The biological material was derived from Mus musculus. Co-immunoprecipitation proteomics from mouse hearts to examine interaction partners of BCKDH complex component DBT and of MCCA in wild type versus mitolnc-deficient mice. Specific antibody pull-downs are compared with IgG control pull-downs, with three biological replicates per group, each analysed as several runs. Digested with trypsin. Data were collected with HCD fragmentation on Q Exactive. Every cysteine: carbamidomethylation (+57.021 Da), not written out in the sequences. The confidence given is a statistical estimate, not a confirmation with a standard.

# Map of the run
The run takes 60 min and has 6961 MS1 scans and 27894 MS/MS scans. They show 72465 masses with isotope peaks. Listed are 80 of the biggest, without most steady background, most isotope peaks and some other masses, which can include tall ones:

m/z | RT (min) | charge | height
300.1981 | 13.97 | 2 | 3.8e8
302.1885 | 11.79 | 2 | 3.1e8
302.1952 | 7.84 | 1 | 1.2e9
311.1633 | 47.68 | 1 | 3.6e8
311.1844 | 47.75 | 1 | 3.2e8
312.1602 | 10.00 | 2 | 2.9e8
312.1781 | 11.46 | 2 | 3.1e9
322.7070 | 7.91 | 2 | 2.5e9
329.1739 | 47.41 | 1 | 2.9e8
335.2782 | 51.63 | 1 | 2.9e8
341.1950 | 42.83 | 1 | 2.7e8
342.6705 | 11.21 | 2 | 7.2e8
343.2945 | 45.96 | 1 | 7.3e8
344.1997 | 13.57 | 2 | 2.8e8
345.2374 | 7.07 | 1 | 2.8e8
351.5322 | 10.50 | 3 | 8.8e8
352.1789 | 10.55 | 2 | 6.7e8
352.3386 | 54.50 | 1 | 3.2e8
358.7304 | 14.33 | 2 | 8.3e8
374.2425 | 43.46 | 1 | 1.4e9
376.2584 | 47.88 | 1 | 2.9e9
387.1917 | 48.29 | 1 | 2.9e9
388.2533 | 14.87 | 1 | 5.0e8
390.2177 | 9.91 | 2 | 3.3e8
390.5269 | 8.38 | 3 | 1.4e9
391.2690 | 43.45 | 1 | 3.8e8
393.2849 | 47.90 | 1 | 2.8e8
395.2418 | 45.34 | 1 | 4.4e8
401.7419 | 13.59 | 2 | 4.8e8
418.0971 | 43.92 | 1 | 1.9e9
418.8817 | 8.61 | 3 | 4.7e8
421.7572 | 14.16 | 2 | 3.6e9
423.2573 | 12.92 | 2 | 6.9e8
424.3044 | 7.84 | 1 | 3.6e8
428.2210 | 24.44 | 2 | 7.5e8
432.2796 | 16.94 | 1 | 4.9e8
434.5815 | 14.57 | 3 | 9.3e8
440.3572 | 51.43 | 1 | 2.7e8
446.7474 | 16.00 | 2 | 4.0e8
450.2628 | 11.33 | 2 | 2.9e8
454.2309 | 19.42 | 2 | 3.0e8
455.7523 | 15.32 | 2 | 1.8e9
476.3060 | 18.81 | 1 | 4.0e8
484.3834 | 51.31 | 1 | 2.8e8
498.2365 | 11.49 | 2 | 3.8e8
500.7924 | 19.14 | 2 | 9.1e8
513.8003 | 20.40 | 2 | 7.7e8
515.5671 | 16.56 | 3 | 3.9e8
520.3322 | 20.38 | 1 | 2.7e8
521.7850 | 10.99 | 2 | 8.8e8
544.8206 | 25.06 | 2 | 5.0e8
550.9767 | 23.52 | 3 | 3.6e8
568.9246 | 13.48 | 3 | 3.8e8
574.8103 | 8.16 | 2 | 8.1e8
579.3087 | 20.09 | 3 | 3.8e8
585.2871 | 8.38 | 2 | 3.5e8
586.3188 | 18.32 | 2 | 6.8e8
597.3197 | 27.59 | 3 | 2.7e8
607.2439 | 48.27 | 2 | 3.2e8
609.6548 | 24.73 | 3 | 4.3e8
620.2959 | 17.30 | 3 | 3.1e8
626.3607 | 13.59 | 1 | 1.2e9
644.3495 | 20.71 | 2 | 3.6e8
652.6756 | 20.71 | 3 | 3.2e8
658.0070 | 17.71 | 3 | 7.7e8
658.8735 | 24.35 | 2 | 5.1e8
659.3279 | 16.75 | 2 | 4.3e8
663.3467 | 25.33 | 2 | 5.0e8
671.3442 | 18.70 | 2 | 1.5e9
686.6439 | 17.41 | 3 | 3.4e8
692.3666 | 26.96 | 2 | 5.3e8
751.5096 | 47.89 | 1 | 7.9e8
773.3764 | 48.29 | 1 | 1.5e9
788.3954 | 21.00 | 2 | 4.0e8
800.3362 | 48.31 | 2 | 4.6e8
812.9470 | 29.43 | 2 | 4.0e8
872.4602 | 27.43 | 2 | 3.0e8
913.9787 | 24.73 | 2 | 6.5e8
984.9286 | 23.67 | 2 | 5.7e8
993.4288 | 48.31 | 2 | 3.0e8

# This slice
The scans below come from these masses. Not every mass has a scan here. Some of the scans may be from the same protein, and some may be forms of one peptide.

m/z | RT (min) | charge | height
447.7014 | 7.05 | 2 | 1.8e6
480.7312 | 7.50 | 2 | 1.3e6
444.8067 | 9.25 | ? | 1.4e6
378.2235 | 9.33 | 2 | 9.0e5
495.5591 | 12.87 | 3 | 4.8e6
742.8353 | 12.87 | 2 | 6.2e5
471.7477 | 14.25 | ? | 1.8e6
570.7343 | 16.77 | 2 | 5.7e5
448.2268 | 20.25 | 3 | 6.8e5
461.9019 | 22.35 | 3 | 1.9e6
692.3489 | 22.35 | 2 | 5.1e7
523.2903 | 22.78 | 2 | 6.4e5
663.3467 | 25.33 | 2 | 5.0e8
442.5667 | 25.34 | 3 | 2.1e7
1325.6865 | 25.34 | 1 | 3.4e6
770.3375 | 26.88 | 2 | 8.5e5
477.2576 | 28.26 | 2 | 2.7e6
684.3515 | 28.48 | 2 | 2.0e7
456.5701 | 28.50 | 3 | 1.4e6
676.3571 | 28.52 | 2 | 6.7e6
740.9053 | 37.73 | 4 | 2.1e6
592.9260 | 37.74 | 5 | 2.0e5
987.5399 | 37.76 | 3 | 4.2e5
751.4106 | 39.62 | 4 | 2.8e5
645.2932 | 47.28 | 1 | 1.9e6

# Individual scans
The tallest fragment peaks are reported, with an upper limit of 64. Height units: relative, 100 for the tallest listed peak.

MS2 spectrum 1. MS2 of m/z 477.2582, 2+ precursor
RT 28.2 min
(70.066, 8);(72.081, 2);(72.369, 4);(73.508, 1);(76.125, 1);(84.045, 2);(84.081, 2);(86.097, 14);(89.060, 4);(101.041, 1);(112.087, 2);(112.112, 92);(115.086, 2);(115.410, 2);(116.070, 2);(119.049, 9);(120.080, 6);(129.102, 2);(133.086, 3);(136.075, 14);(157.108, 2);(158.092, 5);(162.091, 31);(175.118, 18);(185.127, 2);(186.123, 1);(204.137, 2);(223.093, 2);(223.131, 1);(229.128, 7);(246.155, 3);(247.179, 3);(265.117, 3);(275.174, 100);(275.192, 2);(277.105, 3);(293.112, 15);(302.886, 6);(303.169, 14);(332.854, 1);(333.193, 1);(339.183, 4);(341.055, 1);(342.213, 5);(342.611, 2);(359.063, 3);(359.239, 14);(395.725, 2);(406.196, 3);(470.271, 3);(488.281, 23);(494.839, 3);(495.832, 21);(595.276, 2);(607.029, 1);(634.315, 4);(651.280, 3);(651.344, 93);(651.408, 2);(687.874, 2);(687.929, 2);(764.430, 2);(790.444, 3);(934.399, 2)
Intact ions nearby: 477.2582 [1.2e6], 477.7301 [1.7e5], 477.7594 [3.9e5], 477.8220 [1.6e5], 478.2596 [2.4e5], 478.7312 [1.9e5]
Peak labels: -
Possible peptides: no peptide assigned

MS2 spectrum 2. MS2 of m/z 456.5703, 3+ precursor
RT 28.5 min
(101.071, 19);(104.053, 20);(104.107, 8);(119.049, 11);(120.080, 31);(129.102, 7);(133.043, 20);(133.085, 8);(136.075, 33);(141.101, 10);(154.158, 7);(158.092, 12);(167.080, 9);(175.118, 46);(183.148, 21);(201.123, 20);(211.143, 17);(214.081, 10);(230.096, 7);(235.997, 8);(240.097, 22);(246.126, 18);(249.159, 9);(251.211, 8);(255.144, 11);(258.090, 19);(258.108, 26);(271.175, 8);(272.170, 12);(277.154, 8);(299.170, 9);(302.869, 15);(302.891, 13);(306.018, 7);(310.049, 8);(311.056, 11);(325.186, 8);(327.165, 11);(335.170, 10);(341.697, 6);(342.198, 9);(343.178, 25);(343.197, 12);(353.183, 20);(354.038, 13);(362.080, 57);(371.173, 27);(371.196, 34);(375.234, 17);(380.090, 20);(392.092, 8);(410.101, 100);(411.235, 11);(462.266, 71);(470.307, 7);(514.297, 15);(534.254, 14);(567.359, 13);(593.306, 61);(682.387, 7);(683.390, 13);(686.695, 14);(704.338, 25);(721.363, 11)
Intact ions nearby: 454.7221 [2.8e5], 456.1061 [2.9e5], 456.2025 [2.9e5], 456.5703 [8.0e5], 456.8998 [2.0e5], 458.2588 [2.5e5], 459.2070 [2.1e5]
Peak labels:
y4	462.266
y5	593.306
y1	175.118
immonium Y	136.075
b2	258.108
y6-17	704.338
b2-18	240.097
immonium M	104.053
b3-18	353.183
immonium Q	101.071
y3	375.234
b4	534.254
y1-17	158.092
a3	343.197
y6	721.363
y2-17	271.175
Possible peptides:
* (ac)-NTLYLQMSSLR, probability 85%

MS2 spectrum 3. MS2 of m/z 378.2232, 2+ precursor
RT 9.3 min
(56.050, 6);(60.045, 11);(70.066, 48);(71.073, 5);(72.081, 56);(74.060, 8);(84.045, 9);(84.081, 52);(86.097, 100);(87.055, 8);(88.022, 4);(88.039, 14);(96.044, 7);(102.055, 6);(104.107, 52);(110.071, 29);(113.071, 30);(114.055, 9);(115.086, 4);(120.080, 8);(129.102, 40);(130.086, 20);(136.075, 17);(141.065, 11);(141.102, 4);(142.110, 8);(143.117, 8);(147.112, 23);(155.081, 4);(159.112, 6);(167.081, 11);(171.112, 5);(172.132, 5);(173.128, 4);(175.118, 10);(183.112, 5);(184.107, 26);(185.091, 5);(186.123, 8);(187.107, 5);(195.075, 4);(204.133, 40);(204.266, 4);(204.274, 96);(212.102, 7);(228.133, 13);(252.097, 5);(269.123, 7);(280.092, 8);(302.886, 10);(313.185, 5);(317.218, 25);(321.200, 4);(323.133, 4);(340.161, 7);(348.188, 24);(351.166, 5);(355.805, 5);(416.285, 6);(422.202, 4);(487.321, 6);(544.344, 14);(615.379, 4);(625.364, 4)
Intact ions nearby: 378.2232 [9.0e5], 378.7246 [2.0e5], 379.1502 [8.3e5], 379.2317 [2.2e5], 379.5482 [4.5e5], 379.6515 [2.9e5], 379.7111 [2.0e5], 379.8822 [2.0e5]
Peak labels:
immonium L/I	86.097
immonium V	72.081
immonium K-17	84.081
y1-18	129.102
y2	204.133
a1	113.071
a2	184.107
y3	317.218
y1	147.112
y1-17	130.086
y6	544.344
internal GAV	228.133
b1	141.065
y2-18	186.123
internal AV-28	143.117
immonium N	87.055
b3	269.123
b4	340.161
b2	212.102
y5	487.321
y4	416.285
internal AV	171.112
b3-17	252.097
y2-17	187.107
b5-17	422.202
b4-17	323.133
b2-17	195.075
y7	615.379
Possible peptides:
* (+26)-NAGAVIGK, probability 70%

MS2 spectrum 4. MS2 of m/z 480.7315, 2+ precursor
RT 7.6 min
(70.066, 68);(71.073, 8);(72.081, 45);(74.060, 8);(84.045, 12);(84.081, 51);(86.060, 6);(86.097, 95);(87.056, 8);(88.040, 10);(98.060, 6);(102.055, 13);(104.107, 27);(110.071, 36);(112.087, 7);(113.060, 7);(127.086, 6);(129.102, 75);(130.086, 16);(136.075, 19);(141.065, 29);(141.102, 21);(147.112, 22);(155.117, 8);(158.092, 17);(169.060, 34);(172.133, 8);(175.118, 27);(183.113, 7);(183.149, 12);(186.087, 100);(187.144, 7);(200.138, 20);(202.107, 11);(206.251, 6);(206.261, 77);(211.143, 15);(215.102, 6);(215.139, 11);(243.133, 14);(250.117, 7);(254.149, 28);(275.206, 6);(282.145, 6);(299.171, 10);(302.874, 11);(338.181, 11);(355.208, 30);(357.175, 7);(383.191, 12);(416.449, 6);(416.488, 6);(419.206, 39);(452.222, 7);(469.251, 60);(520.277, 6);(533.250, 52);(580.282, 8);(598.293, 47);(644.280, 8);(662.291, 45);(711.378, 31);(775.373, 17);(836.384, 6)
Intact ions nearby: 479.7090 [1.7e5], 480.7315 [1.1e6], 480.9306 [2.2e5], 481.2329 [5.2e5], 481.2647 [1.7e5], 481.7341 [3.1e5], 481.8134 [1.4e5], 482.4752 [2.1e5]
Peak labels:
b2	186.087
immonium L/I	86.097
immonium P	70.066
y4-64	469.251
y4	533.250
y5-64	598.293
y5	662.291
y3	419.206
b2-17	169.060
y6-64	711.378
y3-64	355.208
y1	175.118
y6	775.373
a2	158.092
immonium E	102.055
immonium E-18	84.045
b3	299.171
immonium N	87.056
y5-18	644.280
immonium R-17	112.087
internal NLE	357.175
b3-17	282.145
Possible peptides:
* ANLENPM(ox)R, probability 99%

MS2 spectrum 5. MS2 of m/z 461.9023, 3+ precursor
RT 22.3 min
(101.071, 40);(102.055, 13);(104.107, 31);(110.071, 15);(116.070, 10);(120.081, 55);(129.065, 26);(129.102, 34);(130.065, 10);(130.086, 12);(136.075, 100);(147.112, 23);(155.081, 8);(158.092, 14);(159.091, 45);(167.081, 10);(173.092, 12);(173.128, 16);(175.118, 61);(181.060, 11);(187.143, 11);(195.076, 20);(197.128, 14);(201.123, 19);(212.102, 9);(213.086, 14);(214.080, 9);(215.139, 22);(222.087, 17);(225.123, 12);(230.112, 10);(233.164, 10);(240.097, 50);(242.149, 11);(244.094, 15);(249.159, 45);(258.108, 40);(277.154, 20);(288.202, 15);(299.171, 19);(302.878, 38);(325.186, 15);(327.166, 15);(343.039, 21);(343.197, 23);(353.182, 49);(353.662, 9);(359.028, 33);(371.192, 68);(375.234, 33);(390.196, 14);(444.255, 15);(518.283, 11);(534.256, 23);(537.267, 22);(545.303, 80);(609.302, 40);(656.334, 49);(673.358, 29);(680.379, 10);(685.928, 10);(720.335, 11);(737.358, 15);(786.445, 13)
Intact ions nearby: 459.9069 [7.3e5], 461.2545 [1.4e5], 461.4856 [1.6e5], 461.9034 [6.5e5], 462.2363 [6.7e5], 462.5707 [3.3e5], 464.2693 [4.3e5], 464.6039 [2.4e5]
Relative to scan 2, this peptide measures about 16.00 Da heavier. Shared peaks include scan 2's b2, b4, y1 and y3. Shifted by that mass: that scan's y5 to 609.302, y6 to 737.358.
Peak labels:
immonium Y	136.075
y5-64	545.303
b3	371.192
y1	175.118
b2-18	240.097
b3-18	353.182
b2	258.108
immonium Q	101.071
y5	609.302
y3	375.234
y6-64	673.358
a1	129.065
b4	534.256
a3	343.197
y6	737.358
y4-18	444.255
y2	288.202
y1-17	158.092
y7-64	786.445
y6-17	720.335
a2	230.112
Possible peptides:
* (ac)-NTLYLQM(ox)SSLR, probability 90%

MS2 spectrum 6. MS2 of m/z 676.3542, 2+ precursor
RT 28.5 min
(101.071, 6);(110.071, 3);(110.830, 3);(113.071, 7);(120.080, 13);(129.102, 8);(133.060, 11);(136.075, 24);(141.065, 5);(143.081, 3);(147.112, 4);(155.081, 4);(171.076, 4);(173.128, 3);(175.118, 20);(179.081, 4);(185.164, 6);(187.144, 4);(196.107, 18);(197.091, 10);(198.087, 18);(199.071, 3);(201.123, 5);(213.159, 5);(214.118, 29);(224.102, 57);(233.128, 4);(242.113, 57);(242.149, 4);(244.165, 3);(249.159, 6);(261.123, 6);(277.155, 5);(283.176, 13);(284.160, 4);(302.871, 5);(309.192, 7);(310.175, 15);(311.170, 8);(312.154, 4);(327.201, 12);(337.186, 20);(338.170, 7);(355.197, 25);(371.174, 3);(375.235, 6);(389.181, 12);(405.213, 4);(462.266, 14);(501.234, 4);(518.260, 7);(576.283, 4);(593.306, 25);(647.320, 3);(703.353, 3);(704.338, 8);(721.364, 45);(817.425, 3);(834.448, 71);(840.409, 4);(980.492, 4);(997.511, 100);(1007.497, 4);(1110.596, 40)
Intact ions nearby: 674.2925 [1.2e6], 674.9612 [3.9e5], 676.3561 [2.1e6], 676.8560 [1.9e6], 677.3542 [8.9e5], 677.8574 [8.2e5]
Relative to scan 2, this peptide measures about 16.00 Da lighter. Shared peaks include scan 2's y1, y3, y4, y5 and y6. Shifted by that mass: that scan's b2 to 242.113, b4 to 518.260.
Peak labels:
y8	997.511
y7	834.448
b2-18	224.102
b2	242.113
y6	721.364
y9	1110.596
a2	214.118
y5	593.306
b3	355.197
immonium Y	136.075
y1	175.118
b3-18	337.186
y4	462.266
a3	327.201
y6-17	704.338
b3-17	338.170
b4	518.260
a1	113.071
internal LY-28	249.159
y3	375.235
immonium Q	101.071
internal LY	277.155
internal SL	201.123
b1	141.065
internal LQ	242.149
y5-17	576.283
y8-17	980.492
b4-17	501.234
internal YLQ	405.213
internal SL-28	173.128
y7-17	817.425
y6-18	703.353
Possible peptides:
* (+26)-NTLYLQMSSLR, probability 85%

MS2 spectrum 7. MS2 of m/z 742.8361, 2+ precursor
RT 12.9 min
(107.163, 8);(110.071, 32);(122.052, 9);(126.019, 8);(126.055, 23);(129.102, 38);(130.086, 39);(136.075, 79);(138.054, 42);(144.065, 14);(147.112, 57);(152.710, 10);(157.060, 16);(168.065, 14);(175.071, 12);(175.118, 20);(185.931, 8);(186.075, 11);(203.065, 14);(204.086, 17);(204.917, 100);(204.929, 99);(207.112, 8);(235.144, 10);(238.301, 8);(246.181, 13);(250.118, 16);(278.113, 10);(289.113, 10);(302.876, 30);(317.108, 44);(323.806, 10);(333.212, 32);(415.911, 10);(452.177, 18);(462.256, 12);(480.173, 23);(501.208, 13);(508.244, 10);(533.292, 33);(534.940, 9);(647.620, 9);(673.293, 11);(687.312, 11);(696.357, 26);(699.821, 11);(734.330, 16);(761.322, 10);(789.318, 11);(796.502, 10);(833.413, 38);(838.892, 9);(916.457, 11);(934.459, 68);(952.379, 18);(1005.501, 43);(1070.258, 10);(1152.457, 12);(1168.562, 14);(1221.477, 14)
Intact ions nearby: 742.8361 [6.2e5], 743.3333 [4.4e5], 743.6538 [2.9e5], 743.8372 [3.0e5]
Peak labels:
immonium Y	136.075
y8	934.459
y1	147.112
b3	317.108
y9	1005.501
y1-17	130.086
y7	833.413
y1-18	129.102
y5	533.292
y3	333.212
immonium H	110.071
y6	696.357
b4	480.173
a4	452.177
b8	952.379
internal NY-28	250.118
precursor-17^2+	734.330
b2	203.065
b11-18	1221.477
y10	1168.562
internal HYAE	501.208
y2	246.181
b10	1152.457
a2	175.071
y4	462.256
y8-18	916.457
b7	789.318
a7	761.322
a3	289.113
internal NY	278.113
Possible peptides:
* SDNYATHYAESVK, probability 99%

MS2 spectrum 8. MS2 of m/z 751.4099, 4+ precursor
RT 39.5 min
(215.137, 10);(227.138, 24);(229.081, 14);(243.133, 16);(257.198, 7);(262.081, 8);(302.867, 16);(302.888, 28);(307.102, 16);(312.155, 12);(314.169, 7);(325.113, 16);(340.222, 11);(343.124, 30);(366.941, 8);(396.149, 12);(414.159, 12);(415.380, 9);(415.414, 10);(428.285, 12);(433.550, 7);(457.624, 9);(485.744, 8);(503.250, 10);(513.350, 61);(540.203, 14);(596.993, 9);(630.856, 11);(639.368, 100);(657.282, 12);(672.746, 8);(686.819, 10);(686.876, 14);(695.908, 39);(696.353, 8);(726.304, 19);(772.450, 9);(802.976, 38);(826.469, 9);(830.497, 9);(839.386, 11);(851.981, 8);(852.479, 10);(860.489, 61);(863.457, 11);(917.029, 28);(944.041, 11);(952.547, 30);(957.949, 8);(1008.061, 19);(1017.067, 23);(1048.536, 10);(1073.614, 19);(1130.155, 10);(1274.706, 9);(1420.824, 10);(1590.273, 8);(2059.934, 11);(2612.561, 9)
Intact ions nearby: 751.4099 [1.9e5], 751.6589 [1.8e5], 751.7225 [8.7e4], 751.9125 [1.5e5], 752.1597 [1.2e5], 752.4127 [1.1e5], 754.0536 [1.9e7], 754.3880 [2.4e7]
Peak labels:
y11^2+	639.368
y4	513.350
y15^2+	860.489
y12^2+	695.908
y14^2+	802.976
b3	343.124
y17^2+	952.547
y16^2+	917.029
y18^2+	1017.067
y19^2+	1073.614
b8-18	726.304
y18-18^2+	1008.061
internal LE	243.133
b3-18	325.113
b6-18	540.203
b2	229.081
b7	657.282
b4-18	396.149
b4	414.159
y11-17^2+	630.856
b9-18	839.386
y17-17^2+	944.041
y20^2+	1130.155
internal TI	215.137
y15-17^2+ iso1	852.479
y7	826.469
y15-17^2+	851.981
internal LEA	314.169
Possible peptides:
* (ac)-EGNASGVSLLEALDTILPPTRPTDKPLR, probability 80%

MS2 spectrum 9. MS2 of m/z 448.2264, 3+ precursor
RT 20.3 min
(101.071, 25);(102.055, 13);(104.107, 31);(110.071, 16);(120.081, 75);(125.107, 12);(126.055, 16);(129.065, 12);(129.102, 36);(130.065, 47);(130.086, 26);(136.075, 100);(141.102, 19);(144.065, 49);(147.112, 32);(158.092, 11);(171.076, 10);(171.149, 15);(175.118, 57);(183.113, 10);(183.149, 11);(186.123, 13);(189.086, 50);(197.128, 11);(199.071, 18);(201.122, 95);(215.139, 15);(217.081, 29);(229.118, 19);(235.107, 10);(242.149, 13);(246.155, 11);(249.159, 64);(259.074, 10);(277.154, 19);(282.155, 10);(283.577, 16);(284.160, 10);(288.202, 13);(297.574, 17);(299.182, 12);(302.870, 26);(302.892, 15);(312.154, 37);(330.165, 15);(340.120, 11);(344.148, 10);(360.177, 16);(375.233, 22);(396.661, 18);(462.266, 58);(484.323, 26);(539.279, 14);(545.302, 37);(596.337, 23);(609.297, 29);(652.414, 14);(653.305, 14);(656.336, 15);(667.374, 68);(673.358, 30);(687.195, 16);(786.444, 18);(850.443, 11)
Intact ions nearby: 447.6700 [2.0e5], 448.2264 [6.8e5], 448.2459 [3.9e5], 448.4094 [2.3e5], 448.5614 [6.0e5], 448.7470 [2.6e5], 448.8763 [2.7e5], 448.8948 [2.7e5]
Against scan 5, the neutral mass is about 41.03 Da lighter. Shared peaks include scan 5's y1, y2, y3 and y5. Shifted by that mass: scan 5's b2 to 217.081, b3 to 330.165.
Peak labels:
immonium Y	136.075
y4	462.266
y1	175.118
a2	189.086
y5-64	545.302
b3-18	312.154
y6-64	673.358
b2	217.081
y5	609.297
immonium Q	101.071
y3	375.233
y7-64	786.444
b2-18	199.071
y6-18^2+	360.177
b3	330.165
y2	288.202
y1-17	158.092
y7	850.443
Possible peptides:
* N(deam)TLYLQM(ox)SSLR, probability 98%

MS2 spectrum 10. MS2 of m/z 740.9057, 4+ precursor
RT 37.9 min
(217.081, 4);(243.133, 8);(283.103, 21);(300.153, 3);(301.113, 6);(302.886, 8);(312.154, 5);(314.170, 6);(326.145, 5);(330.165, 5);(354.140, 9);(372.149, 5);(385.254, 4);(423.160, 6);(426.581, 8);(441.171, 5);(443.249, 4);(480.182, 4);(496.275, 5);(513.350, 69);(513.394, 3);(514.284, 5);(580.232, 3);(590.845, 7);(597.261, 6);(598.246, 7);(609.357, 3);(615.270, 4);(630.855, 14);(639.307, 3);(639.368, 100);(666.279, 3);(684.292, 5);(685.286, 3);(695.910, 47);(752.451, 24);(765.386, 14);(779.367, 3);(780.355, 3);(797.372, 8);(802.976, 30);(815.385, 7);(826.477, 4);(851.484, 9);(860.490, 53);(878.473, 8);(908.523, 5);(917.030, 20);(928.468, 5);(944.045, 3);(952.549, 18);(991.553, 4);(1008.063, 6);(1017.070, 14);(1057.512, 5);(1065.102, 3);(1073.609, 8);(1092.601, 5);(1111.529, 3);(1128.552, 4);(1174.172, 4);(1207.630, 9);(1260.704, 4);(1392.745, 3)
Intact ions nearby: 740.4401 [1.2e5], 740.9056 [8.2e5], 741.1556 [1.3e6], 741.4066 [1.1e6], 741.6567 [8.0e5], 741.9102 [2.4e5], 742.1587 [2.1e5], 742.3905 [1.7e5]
Peak labels:
y11^2+	639.368
y4	513.350
y15^2+	860.490
y12^2+	695.910
y14^2+	802.976
y13^2+	752.451
b3-18	283.103
y16^2+	917.030
y17^2+	952.549
y11-17^2+	630.855
y18^2+	1017.070
y15-18^2+	851.484
b4-18	354.140
y19^2+	1073.609
b9-18	797.372
internal LE	243.133
y11^3+	426.581
b7-17	598.246
y10^2+	590.845
b9	815.385
y18-18^2+	1008.063
b3	301.113
internal LEA	314.170
b7-18	597.261
b10	928.468
b11	1057.512
y16-17^2+	908.523
internal LDT-18	312.154
b5-18	441.171
internal LDT	330.165
b4	372.149
b8-18	684.292
y11-17	1260.704
b12	1128.552
y3	385.254
b7	615.270
internal SLLE	443.249
y7	826.477
internal DT	217.081
b12-17	1111.529
internal ALD	300.153
y19-17^2+	1065.102
Possible peptides:
* EGNASGVSLLEALDTILPPTRPTDKPLR, probability 99%

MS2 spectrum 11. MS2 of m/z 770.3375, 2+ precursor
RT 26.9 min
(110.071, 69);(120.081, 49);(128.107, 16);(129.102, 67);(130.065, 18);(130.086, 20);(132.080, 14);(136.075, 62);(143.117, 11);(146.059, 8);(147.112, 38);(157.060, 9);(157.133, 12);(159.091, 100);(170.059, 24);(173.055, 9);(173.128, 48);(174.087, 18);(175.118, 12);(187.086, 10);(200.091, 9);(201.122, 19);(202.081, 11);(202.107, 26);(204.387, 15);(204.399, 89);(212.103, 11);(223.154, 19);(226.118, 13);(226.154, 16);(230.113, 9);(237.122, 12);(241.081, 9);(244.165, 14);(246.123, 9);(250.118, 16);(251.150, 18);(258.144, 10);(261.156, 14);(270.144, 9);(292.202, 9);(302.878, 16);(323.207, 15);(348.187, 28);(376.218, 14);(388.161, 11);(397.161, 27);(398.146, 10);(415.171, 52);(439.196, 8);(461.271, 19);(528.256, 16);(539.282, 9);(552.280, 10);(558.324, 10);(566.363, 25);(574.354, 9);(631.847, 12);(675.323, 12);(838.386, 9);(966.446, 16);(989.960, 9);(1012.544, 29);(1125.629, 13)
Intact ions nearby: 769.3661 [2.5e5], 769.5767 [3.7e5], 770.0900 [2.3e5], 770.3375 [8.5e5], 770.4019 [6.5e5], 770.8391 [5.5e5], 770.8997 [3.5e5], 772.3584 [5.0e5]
Peak labels: -
Possible peptides: none found

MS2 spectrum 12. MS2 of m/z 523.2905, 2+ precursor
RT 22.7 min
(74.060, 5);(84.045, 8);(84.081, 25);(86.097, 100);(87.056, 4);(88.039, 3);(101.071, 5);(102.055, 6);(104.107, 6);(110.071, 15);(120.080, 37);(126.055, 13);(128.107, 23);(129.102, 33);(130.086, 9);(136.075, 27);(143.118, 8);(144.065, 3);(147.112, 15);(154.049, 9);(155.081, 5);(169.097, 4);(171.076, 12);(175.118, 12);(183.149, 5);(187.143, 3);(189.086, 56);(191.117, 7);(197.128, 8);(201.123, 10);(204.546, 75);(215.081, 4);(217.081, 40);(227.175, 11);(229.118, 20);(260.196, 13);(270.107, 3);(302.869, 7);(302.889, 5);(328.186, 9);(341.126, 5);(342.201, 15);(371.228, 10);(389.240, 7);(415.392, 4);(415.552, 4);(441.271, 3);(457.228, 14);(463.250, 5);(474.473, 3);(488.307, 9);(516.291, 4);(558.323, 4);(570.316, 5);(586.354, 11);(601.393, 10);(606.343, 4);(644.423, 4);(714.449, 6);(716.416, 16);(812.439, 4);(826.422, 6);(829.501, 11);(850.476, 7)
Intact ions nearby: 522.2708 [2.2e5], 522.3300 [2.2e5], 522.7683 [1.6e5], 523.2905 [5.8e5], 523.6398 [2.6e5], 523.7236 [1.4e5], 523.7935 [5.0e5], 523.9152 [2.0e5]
Peak labels:
immonium L/I	86.097
a2	189.086
b2	217.081
y1-18	129.102
immonium K-17	84.081
y6	716.416
internal IDL	342.201
y1	147.112
internal DLVQ(deam)	457.228
y2	260.196
y7	829.501
y3-18	371.228
y5	601.393
y1-17	130.086
internal DLV	328.186
y4	488.307
immonium E-18	84.045
y3	389.240
immonium E	102.055
immonium D	88.039
internal IDLV	441.271
Possible peptides:
* SEIDLVQ(deam)IK, probability 99%

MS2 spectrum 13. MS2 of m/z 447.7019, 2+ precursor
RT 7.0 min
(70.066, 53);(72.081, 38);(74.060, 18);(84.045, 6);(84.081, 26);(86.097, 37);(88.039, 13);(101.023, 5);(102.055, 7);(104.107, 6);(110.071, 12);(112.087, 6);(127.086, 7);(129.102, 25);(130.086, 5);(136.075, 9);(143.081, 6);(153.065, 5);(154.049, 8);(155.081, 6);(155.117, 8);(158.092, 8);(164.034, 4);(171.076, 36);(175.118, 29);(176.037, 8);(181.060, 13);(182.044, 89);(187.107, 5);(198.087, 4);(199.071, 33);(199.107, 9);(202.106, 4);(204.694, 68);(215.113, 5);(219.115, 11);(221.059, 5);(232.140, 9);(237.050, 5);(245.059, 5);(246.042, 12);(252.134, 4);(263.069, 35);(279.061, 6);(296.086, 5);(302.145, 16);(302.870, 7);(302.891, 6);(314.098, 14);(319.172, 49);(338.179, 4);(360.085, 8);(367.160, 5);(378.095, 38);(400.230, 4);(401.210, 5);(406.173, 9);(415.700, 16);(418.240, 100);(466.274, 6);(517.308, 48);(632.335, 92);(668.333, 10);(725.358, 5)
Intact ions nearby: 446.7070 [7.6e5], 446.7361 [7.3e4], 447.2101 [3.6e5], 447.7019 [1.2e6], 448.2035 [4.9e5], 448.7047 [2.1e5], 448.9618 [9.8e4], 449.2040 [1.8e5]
Peak labels:
y4	418.240
y6	632.335
y3	319.172
y5	517.308
immonium V	72.081
b3	378.095
b2	263.069
b2-64	199.071
y1	175.118
precursor-64^2+	415.700
y3-17	302.145
b3-64	314.098
a1	88.039
y2	232.140
y1-17	158.092
b3-18	360.085
immonium R-17	112.087
y2-17	215.113
y4-17	401.210
internal VS	187.107
b2-18	245.059
y4-18	400.230
Possible peptides:
* DM(ox)DVVSGR, probability 99%

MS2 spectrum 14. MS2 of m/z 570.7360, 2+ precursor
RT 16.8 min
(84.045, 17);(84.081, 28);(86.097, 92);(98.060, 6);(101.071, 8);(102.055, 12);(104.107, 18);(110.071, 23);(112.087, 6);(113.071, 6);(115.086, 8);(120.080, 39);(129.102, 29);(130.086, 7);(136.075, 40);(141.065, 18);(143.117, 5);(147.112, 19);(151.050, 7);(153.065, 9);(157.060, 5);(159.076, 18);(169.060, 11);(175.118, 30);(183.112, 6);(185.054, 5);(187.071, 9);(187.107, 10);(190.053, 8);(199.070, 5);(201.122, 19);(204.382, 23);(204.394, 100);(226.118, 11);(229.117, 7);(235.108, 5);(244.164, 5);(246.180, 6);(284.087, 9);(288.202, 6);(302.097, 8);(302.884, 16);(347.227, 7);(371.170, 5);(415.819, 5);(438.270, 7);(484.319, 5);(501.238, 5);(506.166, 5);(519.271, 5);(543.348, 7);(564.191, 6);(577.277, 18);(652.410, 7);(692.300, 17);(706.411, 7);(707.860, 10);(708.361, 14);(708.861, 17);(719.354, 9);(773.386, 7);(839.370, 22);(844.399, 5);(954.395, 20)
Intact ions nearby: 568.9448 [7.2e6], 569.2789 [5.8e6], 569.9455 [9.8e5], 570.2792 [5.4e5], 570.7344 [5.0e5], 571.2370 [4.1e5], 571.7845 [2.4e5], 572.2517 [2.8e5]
Peak labels:
immonium L/I	86.097
immonium F	120.080
y1	175.118
y6	839.370
y7	954.395
y4	577.277
a2	159.076
immonium E-18	84.045
y5	692.300
immonium E	102.055
b2-18	169.060
b2	187.071
b3-18	284.087
b3	302.097
immonium R-17	112.087
y2	288.202
b5	564.191
Possible peptides:
* (ac)-GSDFDCELR, probability 85%

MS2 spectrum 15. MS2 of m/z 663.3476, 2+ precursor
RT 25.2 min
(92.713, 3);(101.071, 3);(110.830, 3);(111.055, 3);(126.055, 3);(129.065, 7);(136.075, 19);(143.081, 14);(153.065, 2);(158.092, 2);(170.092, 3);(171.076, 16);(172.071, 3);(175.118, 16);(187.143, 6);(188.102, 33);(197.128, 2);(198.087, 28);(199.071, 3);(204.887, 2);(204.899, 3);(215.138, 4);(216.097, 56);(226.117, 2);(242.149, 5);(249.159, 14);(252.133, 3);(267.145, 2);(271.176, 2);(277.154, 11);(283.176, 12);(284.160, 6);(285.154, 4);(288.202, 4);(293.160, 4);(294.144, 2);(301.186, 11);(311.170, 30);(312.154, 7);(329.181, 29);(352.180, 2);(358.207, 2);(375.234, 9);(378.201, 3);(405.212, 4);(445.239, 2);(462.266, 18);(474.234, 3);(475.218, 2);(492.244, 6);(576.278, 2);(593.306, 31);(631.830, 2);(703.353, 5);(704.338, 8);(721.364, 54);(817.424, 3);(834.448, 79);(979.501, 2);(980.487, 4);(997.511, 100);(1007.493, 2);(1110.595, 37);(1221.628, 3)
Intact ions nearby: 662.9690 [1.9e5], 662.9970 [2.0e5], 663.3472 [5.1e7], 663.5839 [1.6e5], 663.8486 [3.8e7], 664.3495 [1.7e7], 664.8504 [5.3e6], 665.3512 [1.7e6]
Relative to scan 6, the neutral mass is about 26.01 Da lighter. Shared peaks include that scan's y1, y3, y4, y5, y6, y7, y8 and y9. Shifted by that mass: that scan's b2 to 216.097, b3 to 329.181, b4 to 492.244.
Peak labels:
y8	997.511
y7	834.448
b2	216.097
y6	721.364
y9	1110.595
a2	188.102
y5	593.306
b3-18	311.170
b3	329.181
b2-18	198.087
immonium Y	136.075
y4	462.266
y1	175.118
internal LY-28	249.159
internal LY	277.154
a3	301.186
y3	375.234
y6-17	704.338
b3-17	312.154
internal TL-28	187.143
b4	492.244
internal LQ	242.149
y6-18	703.353
internal YLQ	405.212
y8-17	980.487
internal TL	215.138
y2	288.202
b4-18	474.234
immonium Q	101.071
b2-17	199.071
y7-17	817.424
internal TLY	378.201
y8-18	979.501
y5-17	576.278
y4-17	445.239
y6-18^2+	352.180
y1-17	158.092
y2-17	271.176
b4-17	475.218
internal TL-18	197.128
y3-17	358.207
Possible peptides:
* NTLYLQMSSLR, probability 99%

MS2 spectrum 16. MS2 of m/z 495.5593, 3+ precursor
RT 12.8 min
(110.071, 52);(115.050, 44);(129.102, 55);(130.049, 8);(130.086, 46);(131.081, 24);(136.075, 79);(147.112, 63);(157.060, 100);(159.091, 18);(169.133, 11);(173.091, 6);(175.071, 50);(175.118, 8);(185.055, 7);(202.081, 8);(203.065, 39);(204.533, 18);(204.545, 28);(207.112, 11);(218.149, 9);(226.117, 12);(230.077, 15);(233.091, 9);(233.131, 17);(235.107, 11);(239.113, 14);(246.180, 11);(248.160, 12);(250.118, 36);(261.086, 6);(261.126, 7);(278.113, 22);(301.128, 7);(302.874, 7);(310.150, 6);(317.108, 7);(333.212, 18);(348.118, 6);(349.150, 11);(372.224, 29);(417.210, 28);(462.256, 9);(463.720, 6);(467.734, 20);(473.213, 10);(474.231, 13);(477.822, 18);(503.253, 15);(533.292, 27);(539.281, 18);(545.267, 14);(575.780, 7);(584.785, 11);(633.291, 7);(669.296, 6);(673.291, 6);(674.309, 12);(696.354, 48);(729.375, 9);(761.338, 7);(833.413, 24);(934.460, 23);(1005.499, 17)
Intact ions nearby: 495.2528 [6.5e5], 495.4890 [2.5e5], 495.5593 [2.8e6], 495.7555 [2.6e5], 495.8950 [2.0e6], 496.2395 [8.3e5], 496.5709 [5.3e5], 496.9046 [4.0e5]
The same neutral mass as scan 7, at another charge and at about the same time. Recurring here: that scan's y2, y3, y4, y5, y6, y7, y8 and y9.
Peak labels:
immonium Y	136.075
y1	147.112
y1-18	129.102
immonium H	110.071
a2	175.071
y6	696.354
y1-17	130.086
b2	203.065
internal NY-28	250.118
y7^2+	417.210
y5	533.292
y7	833.413
y8	934.460
internal NY	278.113
y8^2+	467.734
y3	333.212
y9	1005.499
y9^2+	503.253
internal DN	230.077
internal TH	239.113
y2	246.180
y10^2+	584.785
internal YA-28	207.112
internal NYA	349.150
internal YA	235.107
internal YATH	473.213
y4	462.256
internal DN-28	202.081
b3	317.108
y10-18^2+	575.780
internal HY	301.128
y11-17^2+	633.291
b2-18	185.055
internal ATH	310.150
internal AT	173.091
Possible peptides:
* SDNYATHYAESVK, probability 99%
Looks chimeric with: SRTEAESWYQTK (3+, m/z 495.90): y2 248.160, b4 474.231, y4 539.281, b5 545.267, b6 674.309, b7 761.338

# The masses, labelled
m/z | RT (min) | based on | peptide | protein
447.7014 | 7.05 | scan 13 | DM(ox)DVVSGR | Fbln5
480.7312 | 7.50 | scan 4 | ANLENPM(ox)R | Pdhx
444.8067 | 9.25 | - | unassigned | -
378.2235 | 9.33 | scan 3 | (+26)-NAGAVIGK (uncertain) | Hnrnpk, if the peptide is right
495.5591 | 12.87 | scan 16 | SDNYATHYAESVK | Igh
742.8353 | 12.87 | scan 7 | SDNYATHYAESVK | Igh
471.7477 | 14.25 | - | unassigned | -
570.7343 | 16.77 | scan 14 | (ac)-GSDFDCELR | Hnrnpk
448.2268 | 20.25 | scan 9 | N(deam)TLYLQM(ox)SSLR | Ig heavy chain V region 5-76 (P18529)
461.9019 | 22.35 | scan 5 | (ac)-NTLYLQM(ox)SSLR | Ig heavy chain V region 5-76 (P18529)
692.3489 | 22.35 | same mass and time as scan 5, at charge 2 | (ac)-NTLYLQM(ox)SSLR | Ig heavy chain V region 5-76 (P18529)
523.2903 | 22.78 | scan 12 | SEIDLVQ(deam)IK | Anxa7
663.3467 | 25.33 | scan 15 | NTLYLQMSSLR | Ig heavy chain V region 5-76 (P18529)
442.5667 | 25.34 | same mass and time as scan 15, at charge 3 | NTLYLQMSSLR | Ig heavy chain V region 5-76 (P18529)
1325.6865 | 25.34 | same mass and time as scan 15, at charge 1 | NTLYLQMSSLR | Ig heavy chain V region 5-76 (P18529)
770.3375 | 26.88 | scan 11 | unassigned | -
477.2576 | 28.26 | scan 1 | unassigned | -
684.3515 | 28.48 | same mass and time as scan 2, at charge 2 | (ac)-NTLYLQMSSLR | Ig heavy chain V region 5-76 (P18529)
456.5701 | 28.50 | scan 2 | (ac)-NTLYLQMSSLR | Ig heavy chain V region 5-76 (P18529)
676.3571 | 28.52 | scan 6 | (+26)-NTLYLQMSSLR | Ig heavy chain V region 5-76 (P18529)
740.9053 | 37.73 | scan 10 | EGNASGVSLLEALDTILPPTRPTDKPLR | Eef1a2
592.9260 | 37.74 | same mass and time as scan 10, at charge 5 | EGNASGVSLLEALDTILPPTRPTDKPLR | Eef1a2
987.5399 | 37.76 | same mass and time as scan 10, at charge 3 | EGNASGVSLLEALDTILPPTRPTDKPLR | Eef1a2
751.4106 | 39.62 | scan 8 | (ac)-EGNASGVSLLEALDTILPPTRPTDKPLR (uncertain) | Eef1a2, if the peptide is right
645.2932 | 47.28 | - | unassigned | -